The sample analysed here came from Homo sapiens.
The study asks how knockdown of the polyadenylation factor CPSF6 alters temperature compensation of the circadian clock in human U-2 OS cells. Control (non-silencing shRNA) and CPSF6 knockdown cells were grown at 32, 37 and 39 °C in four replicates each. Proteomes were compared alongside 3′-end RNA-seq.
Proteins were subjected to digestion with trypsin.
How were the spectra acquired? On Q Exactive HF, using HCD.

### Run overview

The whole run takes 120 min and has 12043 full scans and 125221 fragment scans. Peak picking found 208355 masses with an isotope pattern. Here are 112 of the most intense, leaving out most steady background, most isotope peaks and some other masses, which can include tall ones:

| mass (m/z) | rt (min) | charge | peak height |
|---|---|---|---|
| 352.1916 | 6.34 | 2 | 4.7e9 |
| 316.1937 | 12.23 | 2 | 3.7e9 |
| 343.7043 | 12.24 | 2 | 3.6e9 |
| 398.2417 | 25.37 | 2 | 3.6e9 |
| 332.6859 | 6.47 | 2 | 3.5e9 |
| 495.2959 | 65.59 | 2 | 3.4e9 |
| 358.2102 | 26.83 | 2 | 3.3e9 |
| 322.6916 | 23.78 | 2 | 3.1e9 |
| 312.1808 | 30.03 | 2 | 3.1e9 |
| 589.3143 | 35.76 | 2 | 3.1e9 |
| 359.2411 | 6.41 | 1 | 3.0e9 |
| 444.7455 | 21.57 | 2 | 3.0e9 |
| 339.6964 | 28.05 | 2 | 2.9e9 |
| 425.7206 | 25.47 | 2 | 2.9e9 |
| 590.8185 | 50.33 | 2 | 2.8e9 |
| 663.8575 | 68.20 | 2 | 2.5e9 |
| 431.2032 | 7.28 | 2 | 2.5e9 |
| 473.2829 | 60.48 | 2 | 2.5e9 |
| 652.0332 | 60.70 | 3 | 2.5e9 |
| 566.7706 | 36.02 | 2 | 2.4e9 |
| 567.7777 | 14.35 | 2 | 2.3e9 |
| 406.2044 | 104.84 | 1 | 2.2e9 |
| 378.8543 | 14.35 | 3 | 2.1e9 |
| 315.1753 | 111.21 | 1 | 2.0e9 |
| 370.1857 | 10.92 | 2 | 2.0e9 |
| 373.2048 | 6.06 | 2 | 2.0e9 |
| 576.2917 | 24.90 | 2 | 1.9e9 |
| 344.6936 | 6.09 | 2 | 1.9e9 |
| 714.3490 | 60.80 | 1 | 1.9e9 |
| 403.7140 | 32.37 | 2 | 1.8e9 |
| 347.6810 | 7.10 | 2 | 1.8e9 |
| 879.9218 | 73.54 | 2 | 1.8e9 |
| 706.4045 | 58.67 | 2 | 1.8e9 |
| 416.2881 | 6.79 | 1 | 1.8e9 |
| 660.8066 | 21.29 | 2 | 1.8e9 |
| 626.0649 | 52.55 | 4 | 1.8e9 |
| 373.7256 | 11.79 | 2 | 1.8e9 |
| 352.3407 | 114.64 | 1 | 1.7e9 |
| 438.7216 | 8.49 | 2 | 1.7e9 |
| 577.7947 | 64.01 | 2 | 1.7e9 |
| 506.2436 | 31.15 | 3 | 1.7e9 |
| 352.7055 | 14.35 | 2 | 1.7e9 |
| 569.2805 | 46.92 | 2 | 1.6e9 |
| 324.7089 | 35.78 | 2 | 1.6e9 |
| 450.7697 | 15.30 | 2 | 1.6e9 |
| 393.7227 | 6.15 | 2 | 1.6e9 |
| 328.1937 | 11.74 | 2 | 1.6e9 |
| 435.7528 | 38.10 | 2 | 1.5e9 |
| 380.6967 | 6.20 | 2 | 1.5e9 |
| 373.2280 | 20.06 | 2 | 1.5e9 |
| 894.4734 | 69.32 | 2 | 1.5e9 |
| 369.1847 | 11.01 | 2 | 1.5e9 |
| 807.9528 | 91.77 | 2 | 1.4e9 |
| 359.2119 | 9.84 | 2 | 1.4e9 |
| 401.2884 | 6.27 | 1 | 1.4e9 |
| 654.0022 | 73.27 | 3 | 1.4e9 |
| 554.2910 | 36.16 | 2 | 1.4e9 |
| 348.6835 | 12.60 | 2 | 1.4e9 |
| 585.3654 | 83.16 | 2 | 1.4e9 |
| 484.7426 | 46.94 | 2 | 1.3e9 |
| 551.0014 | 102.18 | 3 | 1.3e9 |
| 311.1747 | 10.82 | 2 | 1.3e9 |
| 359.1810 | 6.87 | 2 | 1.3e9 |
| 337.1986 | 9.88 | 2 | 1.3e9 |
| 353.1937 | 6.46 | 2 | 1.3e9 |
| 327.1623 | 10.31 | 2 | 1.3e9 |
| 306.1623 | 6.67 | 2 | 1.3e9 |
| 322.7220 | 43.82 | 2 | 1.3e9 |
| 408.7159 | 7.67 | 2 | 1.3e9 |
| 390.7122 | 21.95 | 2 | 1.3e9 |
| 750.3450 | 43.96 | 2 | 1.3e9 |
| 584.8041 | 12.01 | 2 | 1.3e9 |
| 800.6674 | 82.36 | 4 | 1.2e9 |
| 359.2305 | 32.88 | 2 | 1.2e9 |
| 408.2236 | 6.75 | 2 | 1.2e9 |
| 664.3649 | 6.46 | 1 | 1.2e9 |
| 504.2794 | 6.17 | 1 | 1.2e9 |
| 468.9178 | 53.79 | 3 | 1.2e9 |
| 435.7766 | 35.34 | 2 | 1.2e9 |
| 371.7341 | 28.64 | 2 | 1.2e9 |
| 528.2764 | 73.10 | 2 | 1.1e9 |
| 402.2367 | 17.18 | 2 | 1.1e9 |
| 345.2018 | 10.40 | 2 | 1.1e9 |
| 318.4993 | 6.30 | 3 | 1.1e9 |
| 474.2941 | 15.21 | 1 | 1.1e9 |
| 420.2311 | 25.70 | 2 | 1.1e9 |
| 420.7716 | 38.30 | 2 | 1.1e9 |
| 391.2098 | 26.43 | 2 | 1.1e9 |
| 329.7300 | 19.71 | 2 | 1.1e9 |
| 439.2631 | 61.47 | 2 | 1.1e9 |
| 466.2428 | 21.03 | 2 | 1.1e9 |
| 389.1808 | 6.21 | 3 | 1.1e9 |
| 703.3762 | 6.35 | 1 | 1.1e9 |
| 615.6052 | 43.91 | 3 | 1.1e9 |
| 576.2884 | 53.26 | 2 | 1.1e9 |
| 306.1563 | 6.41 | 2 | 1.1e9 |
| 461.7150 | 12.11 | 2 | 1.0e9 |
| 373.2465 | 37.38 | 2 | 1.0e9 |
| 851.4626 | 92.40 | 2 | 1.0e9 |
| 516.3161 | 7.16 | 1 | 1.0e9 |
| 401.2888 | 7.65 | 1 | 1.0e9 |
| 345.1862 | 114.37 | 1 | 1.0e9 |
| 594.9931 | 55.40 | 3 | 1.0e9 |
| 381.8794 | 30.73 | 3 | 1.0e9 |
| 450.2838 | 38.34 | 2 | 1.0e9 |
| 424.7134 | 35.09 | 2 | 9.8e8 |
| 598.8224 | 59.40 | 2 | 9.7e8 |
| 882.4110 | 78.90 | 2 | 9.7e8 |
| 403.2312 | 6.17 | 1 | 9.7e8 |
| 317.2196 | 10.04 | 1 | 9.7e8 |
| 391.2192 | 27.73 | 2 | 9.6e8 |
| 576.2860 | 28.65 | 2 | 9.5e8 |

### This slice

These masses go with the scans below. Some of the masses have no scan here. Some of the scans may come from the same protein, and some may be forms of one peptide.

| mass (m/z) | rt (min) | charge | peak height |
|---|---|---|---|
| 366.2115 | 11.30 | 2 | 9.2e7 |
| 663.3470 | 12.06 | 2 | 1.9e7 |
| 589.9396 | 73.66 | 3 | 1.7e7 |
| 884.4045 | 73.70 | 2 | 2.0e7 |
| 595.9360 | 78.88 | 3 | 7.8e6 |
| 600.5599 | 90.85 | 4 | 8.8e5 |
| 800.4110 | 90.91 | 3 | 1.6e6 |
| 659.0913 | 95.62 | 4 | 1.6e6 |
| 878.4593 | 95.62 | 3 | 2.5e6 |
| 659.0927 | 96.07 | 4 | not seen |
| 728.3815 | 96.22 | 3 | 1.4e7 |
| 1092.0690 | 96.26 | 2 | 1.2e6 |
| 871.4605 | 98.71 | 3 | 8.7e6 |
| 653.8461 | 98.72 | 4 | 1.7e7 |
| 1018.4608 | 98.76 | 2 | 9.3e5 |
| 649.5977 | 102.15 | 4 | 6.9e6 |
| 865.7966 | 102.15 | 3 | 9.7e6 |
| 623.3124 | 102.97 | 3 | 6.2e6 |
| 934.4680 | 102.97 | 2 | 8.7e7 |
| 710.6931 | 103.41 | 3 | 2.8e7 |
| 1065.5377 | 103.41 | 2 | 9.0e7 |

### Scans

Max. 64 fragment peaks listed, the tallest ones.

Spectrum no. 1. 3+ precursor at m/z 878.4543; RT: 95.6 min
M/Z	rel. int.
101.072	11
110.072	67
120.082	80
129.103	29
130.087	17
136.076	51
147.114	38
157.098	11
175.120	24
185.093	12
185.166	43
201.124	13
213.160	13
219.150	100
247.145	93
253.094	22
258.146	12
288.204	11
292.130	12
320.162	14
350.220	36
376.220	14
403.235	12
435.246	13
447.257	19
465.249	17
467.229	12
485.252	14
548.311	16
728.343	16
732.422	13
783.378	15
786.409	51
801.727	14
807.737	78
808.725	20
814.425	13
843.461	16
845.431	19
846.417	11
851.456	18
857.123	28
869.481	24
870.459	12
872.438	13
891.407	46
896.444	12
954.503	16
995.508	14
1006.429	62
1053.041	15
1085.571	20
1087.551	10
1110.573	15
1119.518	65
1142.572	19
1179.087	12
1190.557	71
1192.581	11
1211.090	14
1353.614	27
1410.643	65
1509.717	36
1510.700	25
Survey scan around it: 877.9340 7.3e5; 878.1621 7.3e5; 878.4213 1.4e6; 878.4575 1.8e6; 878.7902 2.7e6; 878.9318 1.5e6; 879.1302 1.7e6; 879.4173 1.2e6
Rank 1: VIHDNFGIVEGLM(ox)TTVHAITATQK plus a sodium ion in place of a proton (+21.982 Da), site not determined, low
Protein: Glyceraldehyde-3-phosphate dehydrogenase (GAPDH, P04406), if the peptide is right
Annotated peaks: imm. F 120.082; y22^3+ 807.737; imm. H 110.072; a2 185.166; y1 147.114; b3 350.220; y1-H2O 129.103; parent-CH4SO^3+ 857.123; y8 869.481; y4 447.257; y21^2+ 1142.572; y23^3+ 845.431; b4 465.249; y1-NH3 130.087; y5 548.311; y18^2+ 954.503; y21-CH4SO^2+ 1110.573; b7 783.378; y3 376.220; y22^2+ 1211.090; y8^2+ 435.246; parent-H2O^3+ 872.438; b2 213.160; y7 732.422; y2-NH3 258.146; imm. Q 101.072

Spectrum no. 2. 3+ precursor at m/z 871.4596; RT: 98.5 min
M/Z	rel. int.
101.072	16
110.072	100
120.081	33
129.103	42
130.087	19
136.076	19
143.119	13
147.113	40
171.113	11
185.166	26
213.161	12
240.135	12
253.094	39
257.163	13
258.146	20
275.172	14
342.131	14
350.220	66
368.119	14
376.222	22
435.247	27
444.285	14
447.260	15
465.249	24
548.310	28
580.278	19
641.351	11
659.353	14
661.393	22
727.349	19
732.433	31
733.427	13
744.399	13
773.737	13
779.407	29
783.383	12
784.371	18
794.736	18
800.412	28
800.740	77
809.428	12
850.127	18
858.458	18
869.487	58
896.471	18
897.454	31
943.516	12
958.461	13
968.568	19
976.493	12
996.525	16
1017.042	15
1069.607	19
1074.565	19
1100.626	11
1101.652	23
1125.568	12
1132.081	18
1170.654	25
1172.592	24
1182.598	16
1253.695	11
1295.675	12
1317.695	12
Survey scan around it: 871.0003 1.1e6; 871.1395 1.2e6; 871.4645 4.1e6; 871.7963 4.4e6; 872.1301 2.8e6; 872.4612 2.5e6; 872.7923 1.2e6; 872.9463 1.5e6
Rank 1: VIHDN(deam)FGIVEGLM(ox)TTVHAITATQK, very high
Protein: Glyceraldehyde-3-phosphate dehydrogenase (GAPDH, P04406)
Annotated peaks: imm. H 110.072; y22^3+ 800.740; b3 350.220; y8 869.487; y1-H2O 129.103; y1 147.113; int HD 253.094; imm. F 120.081; y7 732.433; b8 897.454; y5 548.310; y15-NH3^2+ 800.412; y8^2+ 435.247; a2 185.166; y11 1170.654; b4 465.249; y6 661.393; y3 376.222; y2-NH3 258.146; y9 968.568; y10 1069.607; y20^2+ 1074.565; b5 580.278; y1-NH3 130.087; b6 727.349; parent-CH4SO^3+ 850.127; y21^2+ 1132.081; b7 784.371; y16^2+ 858.458; imm. Q 101.072; b11 1182.598; b9 996.525; y4 447.260; y19^2+ 1017.042; y12^2+ 659.353; y2 275.172; y14^2+ 744.399; int GI-CO 143.119; y2-H2O 257.163; b2 213.161; y18^2+ 943.516; y12 1317.695; b12 1295.675; b18^2+ 976.493; b10 1125.568; int GI 171.113; y12-CH4SO 1253.695

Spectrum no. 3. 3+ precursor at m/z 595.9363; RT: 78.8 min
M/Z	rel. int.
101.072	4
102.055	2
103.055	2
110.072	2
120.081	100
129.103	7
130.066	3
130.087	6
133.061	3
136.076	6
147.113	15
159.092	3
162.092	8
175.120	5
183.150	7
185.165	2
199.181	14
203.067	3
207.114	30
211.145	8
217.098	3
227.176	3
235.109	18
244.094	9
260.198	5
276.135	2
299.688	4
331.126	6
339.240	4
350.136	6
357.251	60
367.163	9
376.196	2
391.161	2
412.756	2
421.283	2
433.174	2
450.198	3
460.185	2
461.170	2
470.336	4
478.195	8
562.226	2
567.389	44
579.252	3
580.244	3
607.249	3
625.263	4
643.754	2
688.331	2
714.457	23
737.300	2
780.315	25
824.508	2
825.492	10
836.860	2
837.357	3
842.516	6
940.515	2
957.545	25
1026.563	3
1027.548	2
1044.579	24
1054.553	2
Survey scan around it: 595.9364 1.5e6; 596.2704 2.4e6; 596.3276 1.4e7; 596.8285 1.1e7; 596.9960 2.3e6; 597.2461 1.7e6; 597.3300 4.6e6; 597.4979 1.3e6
Rank 1: LISWYDNEFGYSNR, carrying a sodium ion in place of a proton (+21.982 Da) at an undetermined site, very low
Protein: Glyceraldehyde-3-phosphate dehydrogenase (GAPDH, P04406), if the peptide is right
Annotated peaks: imm. F 120.081; y12^2+ 780.315; a2 199.181; imm. Y 136.076; y1 175.120; imm. W 159.092; y5-NH3 579.252; b2 227.176; y13^2+ iso1 837.357; y10^2+ 643.754; y13^2+ 836.860; y9^2+ 562.226; y3 376.196

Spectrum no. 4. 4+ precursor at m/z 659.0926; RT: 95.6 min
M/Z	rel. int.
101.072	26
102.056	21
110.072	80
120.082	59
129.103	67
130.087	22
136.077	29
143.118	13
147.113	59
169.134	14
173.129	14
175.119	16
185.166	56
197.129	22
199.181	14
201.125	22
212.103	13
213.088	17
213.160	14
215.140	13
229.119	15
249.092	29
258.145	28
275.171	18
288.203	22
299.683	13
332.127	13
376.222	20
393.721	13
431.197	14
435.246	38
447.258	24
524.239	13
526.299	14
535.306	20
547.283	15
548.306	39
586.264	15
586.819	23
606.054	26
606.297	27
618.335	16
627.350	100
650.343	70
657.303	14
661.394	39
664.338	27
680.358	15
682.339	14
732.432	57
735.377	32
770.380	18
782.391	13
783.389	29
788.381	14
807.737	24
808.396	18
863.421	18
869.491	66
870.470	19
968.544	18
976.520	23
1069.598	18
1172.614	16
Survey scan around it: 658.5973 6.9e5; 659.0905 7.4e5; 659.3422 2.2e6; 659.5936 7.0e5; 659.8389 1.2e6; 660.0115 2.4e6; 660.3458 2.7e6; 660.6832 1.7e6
Relative to scan 2, this peptide measures about 20.98 Da heavier. The peaks in common include that scan's y3, y4, y5, y6, y7, y8, y8^2+ and y10. Shifted by that mass, divided by the ion's charge: scan 2's y22^3+ to 807.737.
Rank 1: VIHDNFGIVEGLM(ox)TTVHAITATQK and a sodium ion in place of a proton (+21.982 Da), position not fixed by the fragments, high
Protein: Glyceraldehyde-3-phosphate dehydrogenase (GAPDH, P04406)
Annotated peaks: imm. H 110.072; y12-H2O^2+ 650.343; y1-H2O 129.103; y8 869.491; y1 147.113; imm. F 120.082; y7 732.432; a2 185.166; y5 548.306; y6 661.394; y8^2+ 435.246; int M(ox)T 249.092; b7 783.389; y2-NH3 258.145; y22^4+ 606.054; imm. Q 101.072; y4 447.258; y22^3+ 807.737; int IT-H2O 197.129; y1-NH3 130.087; int TV 201.125; y10^2+ 535.306; y3 376.222; y9 968.544; y10 1069.598; y2 275.171; int TV-CO 173.129; y10-H2O^2+ 526.299; b2 213.160; int IT 215.140

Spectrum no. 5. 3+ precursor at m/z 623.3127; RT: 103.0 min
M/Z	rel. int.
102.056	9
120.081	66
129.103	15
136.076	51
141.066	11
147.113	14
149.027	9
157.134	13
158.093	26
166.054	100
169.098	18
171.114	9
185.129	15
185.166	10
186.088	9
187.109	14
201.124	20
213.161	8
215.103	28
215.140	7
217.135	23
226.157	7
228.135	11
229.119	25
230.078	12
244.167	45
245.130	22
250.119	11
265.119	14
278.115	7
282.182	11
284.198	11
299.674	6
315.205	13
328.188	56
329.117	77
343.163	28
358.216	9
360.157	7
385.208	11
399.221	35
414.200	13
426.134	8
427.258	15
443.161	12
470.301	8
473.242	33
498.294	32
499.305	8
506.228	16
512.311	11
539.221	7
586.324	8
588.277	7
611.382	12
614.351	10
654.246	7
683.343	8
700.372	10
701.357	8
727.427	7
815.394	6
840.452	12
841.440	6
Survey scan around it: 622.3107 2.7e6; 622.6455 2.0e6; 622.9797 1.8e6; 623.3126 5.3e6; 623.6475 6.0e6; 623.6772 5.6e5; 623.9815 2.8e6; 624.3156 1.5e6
Rank 1: VDIVAINDPFIDLNYM(ox), very high
Protein: Glyceraldehyde-3-phosphate dehydrogenase (GAPDH, P04406)
Annotated peaks: y1 166.054; y2 329.117; imm. F 120.081; b3 328.188; imm. Y 136.076; int DPFI 473.242; b5 498.294; int IND 343.163; b2 215.103; int DI 229.119; int PF-CO 217.135; int PF 245.130; int DI-CO 201.124; int DLNY 506.228; b4 427.258; int AI 185.129; y2-CH4SO 265.119; a2 187.109; int AIND 414.200; int AI-CO 157.134; int ND 230.078; y3 443.161; b8 840.452; b6 611.382; int IVA 284.198; int NY-CO 250.119; int IN 228.135; int PFIDLN 700.372; int IV-CO 185.166; int PFI 358.216; y1-CH4SO 102.056; int VA 171.114; int IV 213.161; int PFIDL 586.324; y3-NH3 426.134; a5 470.301; y4-NH3 539.221; int DPF 360.157; y5-NH3 654.246; int NY 278.115

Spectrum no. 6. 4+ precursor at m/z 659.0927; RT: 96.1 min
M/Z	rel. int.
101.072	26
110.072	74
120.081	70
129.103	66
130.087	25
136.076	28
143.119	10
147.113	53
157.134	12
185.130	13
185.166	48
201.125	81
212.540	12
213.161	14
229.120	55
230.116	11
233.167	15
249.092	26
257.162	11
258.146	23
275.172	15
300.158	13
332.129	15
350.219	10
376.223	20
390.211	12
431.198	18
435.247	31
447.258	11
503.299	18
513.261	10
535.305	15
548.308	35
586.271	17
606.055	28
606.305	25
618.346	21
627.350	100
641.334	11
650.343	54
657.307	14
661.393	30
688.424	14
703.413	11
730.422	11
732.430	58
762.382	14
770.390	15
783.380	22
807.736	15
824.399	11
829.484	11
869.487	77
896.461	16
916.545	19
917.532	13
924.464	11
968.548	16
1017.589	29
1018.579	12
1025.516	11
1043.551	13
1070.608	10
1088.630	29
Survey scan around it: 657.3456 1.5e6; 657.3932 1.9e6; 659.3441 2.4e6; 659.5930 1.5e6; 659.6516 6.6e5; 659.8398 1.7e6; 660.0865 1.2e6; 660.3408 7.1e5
Same precursor as scan 4. Shared peaks include that scan's y6, y7, y8, y8^2+, y9, y10^2+, y22^3+ and y22^4+.
Rank 1: VIHDNFGIVEGLM(ox)TTVHAITATQK + a sodium ion in place of a proton (+21.982 Da) (site open), high
Protein: Glyceraldehyde-3-phosphate dehydrogenase (GAPDH, P04406)
Annotated peaks: int TV 201.125; y8 869.487; imm. H 110.072; imm. F 120.081; y1-H2O 129.103; y7 732.430; y12-H2O^2+ 650.343; y1 147.113; a2 185.166; y5 548.308; y8^2+ 435.247; y6 661.393; y22^4+ 606.055; int M(ox)T 249.092; imm. Q 101.072; y1-NH3 130.087; y22^4+ iso1 606.305; y2-NH3 258.146; b7 783.380; y3 376.223; y9 968.548; b8 896.461; y2 275.172; y22^3+ 807.736; y10^2+ 535.305; b2 213.161; int AI 185.130; int AI-CO 157.134; int TQ 230.116; b15-H2O^2+ 824.399; y2-H2O 257.162; y4 447.258; b3 350.219

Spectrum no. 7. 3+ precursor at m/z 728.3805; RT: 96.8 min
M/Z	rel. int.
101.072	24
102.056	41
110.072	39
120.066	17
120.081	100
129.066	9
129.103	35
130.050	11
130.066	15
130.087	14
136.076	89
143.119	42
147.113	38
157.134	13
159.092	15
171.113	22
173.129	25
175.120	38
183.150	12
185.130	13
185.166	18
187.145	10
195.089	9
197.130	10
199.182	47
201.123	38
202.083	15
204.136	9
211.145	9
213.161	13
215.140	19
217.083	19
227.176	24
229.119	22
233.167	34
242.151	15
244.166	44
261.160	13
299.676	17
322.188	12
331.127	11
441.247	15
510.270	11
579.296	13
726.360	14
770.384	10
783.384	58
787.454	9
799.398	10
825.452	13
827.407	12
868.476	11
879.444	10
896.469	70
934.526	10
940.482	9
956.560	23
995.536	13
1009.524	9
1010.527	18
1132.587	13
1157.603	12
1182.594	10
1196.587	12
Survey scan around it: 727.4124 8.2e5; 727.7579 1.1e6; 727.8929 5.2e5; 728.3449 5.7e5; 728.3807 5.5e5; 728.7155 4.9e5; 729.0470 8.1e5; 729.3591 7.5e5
Compared with scan 6, the neutral mass is about 450.22 Da lighter. The peaks in common include scan 6's b2, b7 and b8.
Rank 1: VIHDNFGIVEGLM(ox)TTVHAIT, high
Protein: Glyceraldehyde-3-phosphate dehydrogenase (GAPDH, P04406)
Annotated peaks: imm. F 120.081; b8 896.469; b7 783.384; y1-H2O 102.056; imm. H 110.072; y2-H2O 215.140; a2 185.166; y1 120.066; y4 441.247; b6 726.360; b5 579.296; b9 995.536; y8-CH4SO 825.452; b2 213.161; int HAI 322.188; a8 868.476; b8-NH3 879.444; b17^2+ 940.482

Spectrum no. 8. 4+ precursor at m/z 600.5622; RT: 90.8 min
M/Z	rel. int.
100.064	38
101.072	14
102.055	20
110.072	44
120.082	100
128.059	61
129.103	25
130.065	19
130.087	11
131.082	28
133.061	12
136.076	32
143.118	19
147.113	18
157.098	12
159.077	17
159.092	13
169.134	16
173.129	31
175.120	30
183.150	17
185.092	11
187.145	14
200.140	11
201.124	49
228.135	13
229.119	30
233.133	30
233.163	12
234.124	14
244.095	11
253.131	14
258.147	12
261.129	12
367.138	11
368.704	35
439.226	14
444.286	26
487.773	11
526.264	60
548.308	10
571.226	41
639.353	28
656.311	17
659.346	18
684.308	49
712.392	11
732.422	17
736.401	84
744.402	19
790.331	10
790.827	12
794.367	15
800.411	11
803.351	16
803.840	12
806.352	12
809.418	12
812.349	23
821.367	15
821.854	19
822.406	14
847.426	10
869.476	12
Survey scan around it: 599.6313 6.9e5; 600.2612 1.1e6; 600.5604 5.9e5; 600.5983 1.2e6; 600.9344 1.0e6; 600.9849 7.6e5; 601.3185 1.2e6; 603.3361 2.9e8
Compared with scan 2, the neutral mass is about 213.14 Da lighter. Recurring here: that scan's y1, y5, y7, y8, y12^2+ and y14^2+. Moved by the same mass: that scan's b5 to 367.138 (b3 here), b7 to 571.226 (b5 here), b8 to 684.308 (b6 here).
Rank 1: HDNFGIVEGLM(ox)TTVHAITATQK, high
Protein: Glyceraldehyde-3-phosphate dehydrogenase (GAPDH, P04406)
Annotated peaks: imm. F 120.082; b6 684.308; imm. H 110.072; b5 571.226; y1-H2O 129.103; imm. E 102.055; y14^2+ 744.402; y12^2+ 659.346; y1 147.113; a6 656.311; y7 732.422; imm. Q 101.072; y2-NH3 258.147; y8 869.476; y1-NH3 130.087; y15-NH3^2+ 800.411; b3 367.138; y5 548.308

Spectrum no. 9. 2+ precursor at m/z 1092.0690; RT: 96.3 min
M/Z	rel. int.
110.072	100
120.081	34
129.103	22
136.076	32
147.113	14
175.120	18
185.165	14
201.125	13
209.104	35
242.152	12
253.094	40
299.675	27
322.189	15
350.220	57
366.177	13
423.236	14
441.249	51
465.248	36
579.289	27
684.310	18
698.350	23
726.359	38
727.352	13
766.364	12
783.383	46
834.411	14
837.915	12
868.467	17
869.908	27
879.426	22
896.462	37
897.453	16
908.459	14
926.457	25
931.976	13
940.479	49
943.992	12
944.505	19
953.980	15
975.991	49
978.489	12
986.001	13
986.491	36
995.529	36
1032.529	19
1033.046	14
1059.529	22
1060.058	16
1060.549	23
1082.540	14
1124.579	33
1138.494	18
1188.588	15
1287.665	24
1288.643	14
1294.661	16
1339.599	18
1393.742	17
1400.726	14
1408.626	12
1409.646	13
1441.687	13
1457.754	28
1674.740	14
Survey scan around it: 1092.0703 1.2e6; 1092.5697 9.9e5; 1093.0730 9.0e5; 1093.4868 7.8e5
Same neutral mass as scan 7, in a different charge state. Recurring here: that scan's b5, b6, b7, b8, b9, b17^2+ and y4.
Rank 1: VIHDNFGIVEGLM(ox)TTVHAIT, very high
Protein: Glyceraldehyde-3-phosphate dehydrogenase (GAPDH, P04406)
Annotated peaks: imm. H 110.072; b3 350.220; y4 441.249; b18^2+ 975.991; b17^2+ 940.479; b7 783.383; int HD 253.094; b6 726.359; b8 896.462; b4 465.248; b9 995.529; int HA 209.104; imm. F 120.081; b10 1124.579; y14 1457.754; b5 579.289; y12 1287.665; b8-NH3 879.426; y10 1059.529; b19^2+ 1032.529; a8 868.467; parent-CH4SO^2+ 1060.058; b12 1294.661; int HAI 322.189; y11 1188.588; y17-H2O^2+ 908.459; y13 1400.726; a2 185.165; y4-H2O 423.236; b13 1441.687; int TV 201.125; int IHD 366.177; y18^2+ 986.001; b17-NH3^2+ 931.976; b7-NH3 766.364; b9-NH3 978.489

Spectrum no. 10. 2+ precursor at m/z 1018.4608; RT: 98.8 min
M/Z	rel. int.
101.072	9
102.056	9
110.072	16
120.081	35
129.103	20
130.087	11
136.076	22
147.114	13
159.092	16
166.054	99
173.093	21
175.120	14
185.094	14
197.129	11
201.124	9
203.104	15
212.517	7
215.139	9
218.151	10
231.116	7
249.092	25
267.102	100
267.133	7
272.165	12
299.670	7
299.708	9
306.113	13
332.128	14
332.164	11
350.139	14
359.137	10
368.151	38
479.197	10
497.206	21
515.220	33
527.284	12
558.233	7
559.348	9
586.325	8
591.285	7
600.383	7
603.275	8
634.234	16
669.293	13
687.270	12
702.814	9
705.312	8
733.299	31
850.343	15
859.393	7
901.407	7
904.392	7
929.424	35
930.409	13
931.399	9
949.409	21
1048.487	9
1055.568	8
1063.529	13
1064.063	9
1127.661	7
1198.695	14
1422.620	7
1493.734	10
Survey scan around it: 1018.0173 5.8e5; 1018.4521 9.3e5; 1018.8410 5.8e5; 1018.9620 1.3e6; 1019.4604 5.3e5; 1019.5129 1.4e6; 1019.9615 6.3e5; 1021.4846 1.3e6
Rank 1: WGDAGAEYVVESTGVFTTM(ox), very high
Protein: Glyceraldehyde-3-phosphate dehydrogenase (GAPDH, P04406)
Annotated peaks: y2 267.102; y1 166.054; y3 368.151; imm. F 120.081; y4 515.220; y2-H2O 249.092; imm. Y 136.076; y4-H2O 497.206; b9 949.409; imm. W 159.092; y2-CH4SO 203.104; b8 850.343; y3-H2O 350.139; b7 687.270; b3 359.137; b10 1048.487; imm. E 102.056; b9-H2O 931.399; b6 558.233; y8 859.393; b14 1422.620

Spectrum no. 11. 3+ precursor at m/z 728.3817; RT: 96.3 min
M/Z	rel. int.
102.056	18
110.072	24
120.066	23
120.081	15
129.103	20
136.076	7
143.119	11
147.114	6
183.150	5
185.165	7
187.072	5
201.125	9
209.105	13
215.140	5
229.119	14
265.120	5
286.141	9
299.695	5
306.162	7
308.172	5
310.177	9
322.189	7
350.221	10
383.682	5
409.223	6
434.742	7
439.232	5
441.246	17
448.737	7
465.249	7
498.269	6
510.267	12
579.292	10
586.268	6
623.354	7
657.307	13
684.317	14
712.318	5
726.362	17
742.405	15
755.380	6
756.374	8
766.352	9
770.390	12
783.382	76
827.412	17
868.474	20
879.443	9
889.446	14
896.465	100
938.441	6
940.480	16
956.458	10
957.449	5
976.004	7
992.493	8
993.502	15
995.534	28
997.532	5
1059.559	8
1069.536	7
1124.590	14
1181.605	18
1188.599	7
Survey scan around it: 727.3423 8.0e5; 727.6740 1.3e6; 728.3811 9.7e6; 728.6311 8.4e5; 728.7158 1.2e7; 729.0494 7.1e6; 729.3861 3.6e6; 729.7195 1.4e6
Same neutral mass as scan 9, in a different charge state and at about the same time. The peaks in common include that scan's b7, b8, b9, b10, b17^2+, b18^2+, y4 and y11.
Rank 1: VIHDNFGIVEGLM(ox)TTVHAIT, very high
Protein: Glyceraldehyde-3-phosphate dehydrogenase (GAPDH, P04406)
Annotated peaks: b8 896.465; b7 783.382; b9 995.534; imm. H 110.072; y1 120.066; a8 868.474; y1-H2O 102.056; b11 1181.605; y4 441.246; b6 726.362; b17^2+ 940.480; y7 742.405; imm. F 120.081; int VE 229.119; b10 1124.590; y8 889.446; int HA 209.105; b5 579.292; b3 350.221; int VEG 286.141; int TV 201.125; b8-NH3 879.443; b7-NH3 766.352; y10 1059.559; int HAI 322.189; y6-H2O 623.354; a2 185.165; b18^2+ 976.004; y11 1188.599; b8^2+ 448.737; b4 465.249; b9^2+ 498.269; int TVHA 409.223; int VHA 308.172; b7-NH3^2+ 383.682; y2-H2O 215.140; int EG 187.072; int TTVH 439.232

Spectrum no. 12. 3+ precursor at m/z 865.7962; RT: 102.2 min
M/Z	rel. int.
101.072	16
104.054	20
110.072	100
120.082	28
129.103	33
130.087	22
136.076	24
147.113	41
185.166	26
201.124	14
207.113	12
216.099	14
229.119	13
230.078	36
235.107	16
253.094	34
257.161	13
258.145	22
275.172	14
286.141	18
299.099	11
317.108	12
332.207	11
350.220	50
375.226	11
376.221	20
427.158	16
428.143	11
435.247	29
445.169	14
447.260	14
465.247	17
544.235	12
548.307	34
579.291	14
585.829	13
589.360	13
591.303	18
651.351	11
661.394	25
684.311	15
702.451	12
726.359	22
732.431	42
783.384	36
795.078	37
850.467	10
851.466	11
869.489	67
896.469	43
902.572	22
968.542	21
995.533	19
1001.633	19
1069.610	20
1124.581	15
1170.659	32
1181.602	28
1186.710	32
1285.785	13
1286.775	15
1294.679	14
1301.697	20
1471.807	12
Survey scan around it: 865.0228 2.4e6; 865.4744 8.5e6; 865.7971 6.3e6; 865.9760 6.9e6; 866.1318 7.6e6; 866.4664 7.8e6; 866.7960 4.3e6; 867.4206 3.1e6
Compared with scan 2, the neutral mass is about 16.99 Da lighter. Recurring here: that scan's y4, y5, y6, y7, y8, y8^2+, y10 and y11. Shifted by that mass, divided by the ion's charge: scan 2's y22^3+ to 795.078.
Rank 1: VIHDNFGIVEGLMTTVHAITATQK, very high
Protein: Glyceraldehyde-3-phosphate dehydrogenase (GAPDH, P04406)
Annotated peaks: imm. H 110.072; y8 869.489; b3 350.220; b8 896.469; y7 732.431; y1 147.113; y22^3+ 795.078; int DN 230.078; b7 783.384; int HD 253.094; y5 548.307; y1-H2O 129.103; y11 1170.659; y8^2+ 435.247; imm. F 120.082; b11 1181.602; a2 185.166; y6 661.394; y2-NH3 258.145; y1-NH3 130.087; b6 726.359; y10 1069.610; imm. M 104.054; y12 1301.697; y3 376.221; b9 995.533; b11^2+ 591.303; int VEG 286.141; b4 465.247; imm. Q 101.072; b10 1124.581; y4 447.260; b12 1294.679; b5 579.291; y2 275.172; int TV 201.124; int VE 229.119; y2-H2O 257.161; y11^2+ 585.829; y14 1471.807; y12^2+ 651.351; b3-H2O 332.207; y16^2+ 850.467

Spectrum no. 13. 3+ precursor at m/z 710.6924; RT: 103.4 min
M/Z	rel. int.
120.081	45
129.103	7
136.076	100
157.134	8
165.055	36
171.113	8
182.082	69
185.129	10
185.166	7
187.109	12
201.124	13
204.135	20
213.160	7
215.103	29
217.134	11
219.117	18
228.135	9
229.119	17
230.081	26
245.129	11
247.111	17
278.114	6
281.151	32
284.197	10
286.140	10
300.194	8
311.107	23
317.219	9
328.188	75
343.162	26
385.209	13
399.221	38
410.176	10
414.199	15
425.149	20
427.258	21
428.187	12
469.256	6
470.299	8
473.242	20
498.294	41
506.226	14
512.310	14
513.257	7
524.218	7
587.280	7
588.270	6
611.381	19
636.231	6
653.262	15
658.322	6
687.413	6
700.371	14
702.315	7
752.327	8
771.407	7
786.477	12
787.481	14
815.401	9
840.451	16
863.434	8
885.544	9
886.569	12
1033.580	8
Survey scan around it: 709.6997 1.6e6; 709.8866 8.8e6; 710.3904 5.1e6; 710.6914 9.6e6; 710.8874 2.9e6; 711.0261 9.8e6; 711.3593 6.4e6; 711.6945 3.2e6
Relative to scan 5, the neutral mass is about 262.14 Da heavier. Recurring here: scan 5's b2, b3, b4, b5, b6 and b8. Shifted by that mass: scan 5's y1 to 428.187 (y3 here).
Rank 1: VDIVAINDPFIDLNYM(ox)VY, very high
Protein: Glyceraldehyde-3-phosphate dehydrogenase (GAPDH, P04406)
Annotated peaks: imm. Y 136.076; b3 328.188; y1 182.082; imm. F 120.081; b5 498.294; y2 281.151; b2 215.103; int IND 343.162; int YM(ox) 311.107; b4 427.258; int DPFI 473.242; int NYM(ox) 425.149; b6 611.381; int M(ox)V-CO 219.117; int M(ox)V 247.111; int DI 229.119; b8 840.451; int AIND 414.199; int DLNY 506.226; int PFIDLN 700.371; int DI-CO 201.124; y3 428.187; a2 187.109; int PF-CO 217.134; int PF 245.129; int IVA 284.197; y3-H2O 410.176; int AI 185.129; int IN 228.135; a5 470.299; int AI-CO 157.134; int VA 171.113; a3 300.194; int IV 213.160; int IV-CO 185.166; int NYM(ox)V 524.218; int NY 278.114

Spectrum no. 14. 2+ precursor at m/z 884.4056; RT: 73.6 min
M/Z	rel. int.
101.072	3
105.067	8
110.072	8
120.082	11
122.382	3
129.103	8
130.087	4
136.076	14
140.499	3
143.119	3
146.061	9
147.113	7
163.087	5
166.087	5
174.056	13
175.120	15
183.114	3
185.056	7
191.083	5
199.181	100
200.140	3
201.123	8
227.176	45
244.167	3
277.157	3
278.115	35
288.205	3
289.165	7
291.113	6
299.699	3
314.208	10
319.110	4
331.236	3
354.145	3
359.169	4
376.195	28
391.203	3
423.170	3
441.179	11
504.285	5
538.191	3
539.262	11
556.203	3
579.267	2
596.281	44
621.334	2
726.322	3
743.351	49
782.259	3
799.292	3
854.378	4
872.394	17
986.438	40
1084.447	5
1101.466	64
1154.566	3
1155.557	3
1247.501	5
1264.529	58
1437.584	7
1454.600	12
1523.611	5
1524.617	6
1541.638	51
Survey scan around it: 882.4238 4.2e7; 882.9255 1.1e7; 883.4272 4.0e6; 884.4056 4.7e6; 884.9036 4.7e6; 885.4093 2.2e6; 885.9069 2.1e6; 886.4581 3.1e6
Rank 1: LISW(kyn)YDNEFGYSNR, high
Protein: Glyceraldehyde-3-phosphate dehydrogenase (GAPDH, P04406)
Annotated peaks: a2 199.181; y9 1101.466; y10 1264.529; y12 1541.638; y6 743.351; b2 227.176; y5 596.281; y8 986.438; int SW(kyn) 278.115; y3 376.195; y7 872.394; y1 175.120; imm. Y 136.076; y11 1454.600; imm. F 120.082; int SW(kyn)Y 441.179; y4 539.262; b3 314.208; int IS 201.123; y11-NH3 1437.584; y2 289.165; y12-NH3 1524.617; y9-NH3 1084.447; y10-NH3 1247.501; b4 504.285; y3-NH3 359.169; y7-H2O 854.378; y6-NH3 726.322; int SW(kyn)Y-H2O 423.170; int SW(kyn)YD 556.203; int IS-H2O 183.114; int W(kyn)Y 354.145

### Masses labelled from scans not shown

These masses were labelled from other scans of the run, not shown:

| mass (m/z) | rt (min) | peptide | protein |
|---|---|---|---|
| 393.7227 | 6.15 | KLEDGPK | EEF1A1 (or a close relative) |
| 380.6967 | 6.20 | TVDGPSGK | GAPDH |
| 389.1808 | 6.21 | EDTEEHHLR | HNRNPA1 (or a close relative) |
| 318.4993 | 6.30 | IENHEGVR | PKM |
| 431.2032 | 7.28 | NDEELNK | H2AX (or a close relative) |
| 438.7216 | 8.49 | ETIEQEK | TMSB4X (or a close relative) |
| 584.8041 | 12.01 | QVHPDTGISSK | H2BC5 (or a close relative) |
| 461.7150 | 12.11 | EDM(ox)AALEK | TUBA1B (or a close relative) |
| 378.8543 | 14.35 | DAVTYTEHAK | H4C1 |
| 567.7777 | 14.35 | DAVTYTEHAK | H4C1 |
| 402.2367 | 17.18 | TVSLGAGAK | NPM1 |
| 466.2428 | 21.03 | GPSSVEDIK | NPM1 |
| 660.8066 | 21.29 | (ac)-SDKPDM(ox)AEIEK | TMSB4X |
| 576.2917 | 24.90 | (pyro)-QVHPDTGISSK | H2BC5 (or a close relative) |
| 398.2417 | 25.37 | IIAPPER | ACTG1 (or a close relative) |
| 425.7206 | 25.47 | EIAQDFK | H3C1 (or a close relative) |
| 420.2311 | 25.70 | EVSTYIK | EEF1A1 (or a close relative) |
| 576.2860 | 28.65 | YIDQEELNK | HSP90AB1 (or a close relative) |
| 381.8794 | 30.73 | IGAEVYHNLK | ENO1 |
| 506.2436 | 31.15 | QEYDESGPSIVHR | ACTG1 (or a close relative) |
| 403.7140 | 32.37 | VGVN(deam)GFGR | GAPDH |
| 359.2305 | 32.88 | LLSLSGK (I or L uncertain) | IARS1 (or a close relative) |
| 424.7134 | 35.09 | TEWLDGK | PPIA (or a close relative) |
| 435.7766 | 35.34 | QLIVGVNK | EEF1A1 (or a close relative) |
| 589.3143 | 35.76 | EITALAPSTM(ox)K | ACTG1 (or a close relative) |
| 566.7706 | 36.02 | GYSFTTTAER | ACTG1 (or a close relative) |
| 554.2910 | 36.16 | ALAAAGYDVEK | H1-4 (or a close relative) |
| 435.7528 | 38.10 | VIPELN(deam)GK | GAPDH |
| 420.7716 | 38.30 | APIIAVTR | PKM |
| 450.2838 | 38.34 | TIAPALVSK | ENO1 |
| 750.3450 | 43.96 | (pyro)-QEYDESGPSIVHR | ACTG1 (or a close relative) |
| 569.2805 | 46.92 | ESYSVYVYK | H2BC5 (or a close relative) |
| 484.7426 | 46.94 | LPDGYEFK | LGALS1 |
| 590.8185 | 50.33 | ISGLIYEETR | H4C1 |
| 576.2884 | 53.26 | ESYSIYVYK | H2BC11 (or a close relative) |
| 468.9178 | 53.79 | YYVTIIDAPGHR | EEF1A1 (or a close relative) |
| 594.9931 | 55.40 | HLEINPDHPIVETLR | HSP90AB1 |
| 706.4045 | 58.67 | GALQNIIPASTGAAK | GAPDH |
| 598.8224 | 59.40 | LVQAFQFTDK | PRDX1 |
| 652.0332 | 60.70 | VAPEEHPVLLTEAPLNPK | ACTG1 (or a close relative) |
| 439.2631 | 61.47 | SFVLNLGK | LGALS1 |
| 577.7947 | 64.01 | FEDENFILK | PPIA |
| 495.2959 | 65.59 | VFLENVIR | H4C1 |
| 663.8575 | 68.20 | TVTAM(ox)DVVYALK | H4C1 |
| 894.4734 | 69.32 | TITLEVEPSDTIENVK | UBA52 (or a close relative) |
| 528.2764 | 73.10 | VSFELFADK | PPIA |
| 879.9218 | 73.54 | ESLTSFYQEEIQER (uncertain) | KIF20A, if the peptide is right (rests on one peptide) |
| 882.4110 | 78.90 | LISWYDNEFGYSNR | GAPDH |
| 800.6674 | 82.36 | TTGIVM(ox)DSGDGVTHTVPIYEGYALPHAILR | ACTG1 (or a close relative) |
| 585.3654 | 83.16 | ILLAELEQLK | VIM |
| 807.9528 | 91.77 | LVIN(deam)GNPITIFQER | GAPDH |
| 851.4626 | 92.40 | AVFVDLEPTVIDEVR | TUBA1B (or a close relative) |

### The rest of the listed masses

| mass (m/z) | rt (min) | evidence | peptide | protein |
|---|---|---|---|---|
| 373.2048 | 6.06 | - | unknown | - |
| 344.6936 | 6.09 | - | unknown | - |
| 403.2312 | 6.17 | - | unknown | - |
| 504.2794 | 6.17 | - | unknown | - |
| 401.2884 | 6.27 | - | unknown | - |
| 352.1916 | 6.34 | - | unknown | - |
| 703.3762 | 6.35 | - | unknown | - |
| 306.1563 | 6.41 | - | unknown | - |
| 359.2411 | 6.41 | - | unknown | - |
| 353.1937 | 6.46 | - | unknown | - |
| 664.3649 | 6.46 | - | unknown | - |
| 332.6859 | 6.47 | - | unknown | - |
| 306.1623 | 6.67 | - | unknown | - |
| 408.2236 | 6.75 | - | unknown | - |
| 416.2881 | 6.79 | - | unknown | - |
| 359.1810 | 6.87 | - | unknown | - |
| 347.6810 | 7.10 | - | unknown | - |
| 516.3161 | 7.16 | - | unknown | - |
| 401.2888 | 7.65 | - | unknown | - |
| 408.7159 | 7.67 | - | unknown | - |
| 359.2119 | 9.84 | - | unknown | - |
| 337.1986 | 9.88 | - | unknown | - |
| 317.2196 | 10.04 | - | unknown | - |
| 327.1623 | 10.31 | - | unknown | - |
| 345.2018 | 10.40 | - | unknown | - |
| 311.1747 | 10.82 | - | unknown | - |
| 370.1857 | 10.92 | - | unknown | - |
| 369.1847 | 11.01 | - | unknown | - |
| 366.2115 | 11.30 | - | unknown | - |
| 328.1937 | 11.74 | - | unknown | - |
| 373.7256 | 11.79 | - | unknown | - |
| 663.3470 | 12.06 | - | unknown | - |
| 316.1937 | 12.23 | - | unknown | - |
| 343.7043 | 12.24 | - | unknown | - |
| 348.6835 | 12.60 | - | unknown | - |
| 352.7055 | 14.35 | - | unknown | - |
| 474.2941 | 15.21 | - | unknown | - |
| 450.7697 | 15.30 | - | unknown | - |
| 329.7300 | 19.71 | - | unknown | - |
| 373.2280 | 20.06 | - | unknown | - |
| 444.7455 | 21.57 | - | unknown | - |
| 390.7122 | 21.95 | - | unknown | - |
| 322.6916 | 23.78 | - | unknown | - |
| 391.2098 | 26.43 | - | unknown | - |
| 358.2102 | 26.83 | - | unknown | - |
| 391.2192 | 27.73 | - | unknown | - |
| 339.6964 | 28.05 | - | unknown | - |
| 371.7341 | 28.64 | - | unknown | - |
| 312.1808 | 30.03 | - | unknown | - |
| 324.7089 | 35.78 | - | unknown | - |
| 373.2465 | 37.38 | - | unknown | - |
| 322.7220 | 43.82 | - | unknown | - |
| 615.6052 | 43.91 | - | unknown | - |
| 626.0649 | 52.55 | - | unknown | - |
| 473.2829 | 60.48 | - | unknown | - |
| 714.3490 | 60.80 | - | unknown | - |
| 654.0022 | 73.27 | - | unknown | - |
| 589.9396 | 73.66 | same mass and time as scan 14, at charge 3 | LISW(kyn)YDNEFGYSNR | GAPDH |
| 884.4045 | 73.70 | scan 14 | LISW(kyn)YDNEFGYSNR | GAPDH |
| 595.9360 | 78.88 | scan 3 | LISWYDNEFGYSNR + a sodium ion in place of a proton (+21.982 Da) (site open) (only a guess) | GAPDH, if the peptide is right |
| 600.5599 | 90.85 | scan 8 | HDNFGIVEGLM(ox)TTVHAITATQK | GAPDH |
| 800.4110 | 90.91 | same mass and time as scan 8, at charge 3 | HDNFGIVEGLM(ox)TTVHAITATQK | GAPDH |
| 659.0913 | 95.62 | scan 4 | VIHDNFGIVEGLM(ox)TTVHAITATQK with a sodium ion in place of a proton (+21.982 Da); the site is not settled | GAPDH |
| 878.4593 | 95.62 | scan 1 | VIHDNFGIVEGLM(ox)TTVHAITATQK with a sodium ion in place of a proton (+21.982 Da) (unlocalised) (only a guess) | GAPDH, if the peptide is right |
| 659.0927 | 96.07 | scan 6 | VIHDNFGIVEGLM(ox)TTVHAITATQK and a sodium ion in place of a proton (+21.982 Da), position not fixed by the fragments | GAPDH |
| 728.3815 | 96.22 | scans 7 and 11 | VIHDNFGIVEGLM(ox)TTVHAIT | GAPDH |
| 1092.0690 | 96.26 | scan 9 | VIHDNFGIVEGLM(ox)TTVHAIT | GAPDH |
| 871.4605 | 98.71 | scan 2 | VIHDN(deam)FGIVEGLM(ox)TTVHAITATQK | GAPDH |
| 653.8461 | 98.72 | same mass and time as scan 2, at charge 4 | VIHDN(deam)FGIVEGLM(ox)TTVHAITATQK | GAPDH |
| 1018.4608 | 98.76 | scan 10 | WGDAGAEYVVESTGVFTTM(ox) | GAPDH |
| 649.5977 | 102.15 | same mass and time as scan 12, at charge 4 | VIHDNFGIVEGLMTTVHAITATQK | GAPDH |
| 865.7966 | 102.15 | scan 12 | VIHDNFGIVEGLMTTVHAITATQK | GAPDH |
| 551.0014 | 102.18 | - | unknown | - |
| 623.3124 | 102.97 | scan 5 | VDIVAINDPFIDLNYM(ox) | GAPDH |
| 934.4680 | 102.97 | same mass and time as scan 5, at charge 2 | VDIVAINDPFIDLNYM(ox) | GAPDH |
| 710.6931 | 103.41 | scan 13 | VDIVAINDPFIDLNYM(ox)VY | GAPDH |
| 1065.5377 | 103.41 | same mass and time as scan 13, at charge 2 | VDIVAINDPFIDLNYM(ox)VY | GAPDH |
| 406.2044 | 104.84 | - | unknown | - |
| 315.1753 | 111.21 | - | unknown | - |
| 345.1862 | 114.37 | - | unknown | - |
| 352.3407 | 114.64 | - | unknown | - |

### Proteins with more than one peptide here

- Scans 2, 4, 5, 6, 7, 8, 9, 10, 11, 12, 13 and 14: 7 peptides of Glyceraldehyde-3-phosphate dehydrogenase (GAPDH, P04406). These scans cover residues 28-45, 87-105, 163-186 and 310-323 of its 335 residues. Scans 1 and 3 may belong here too.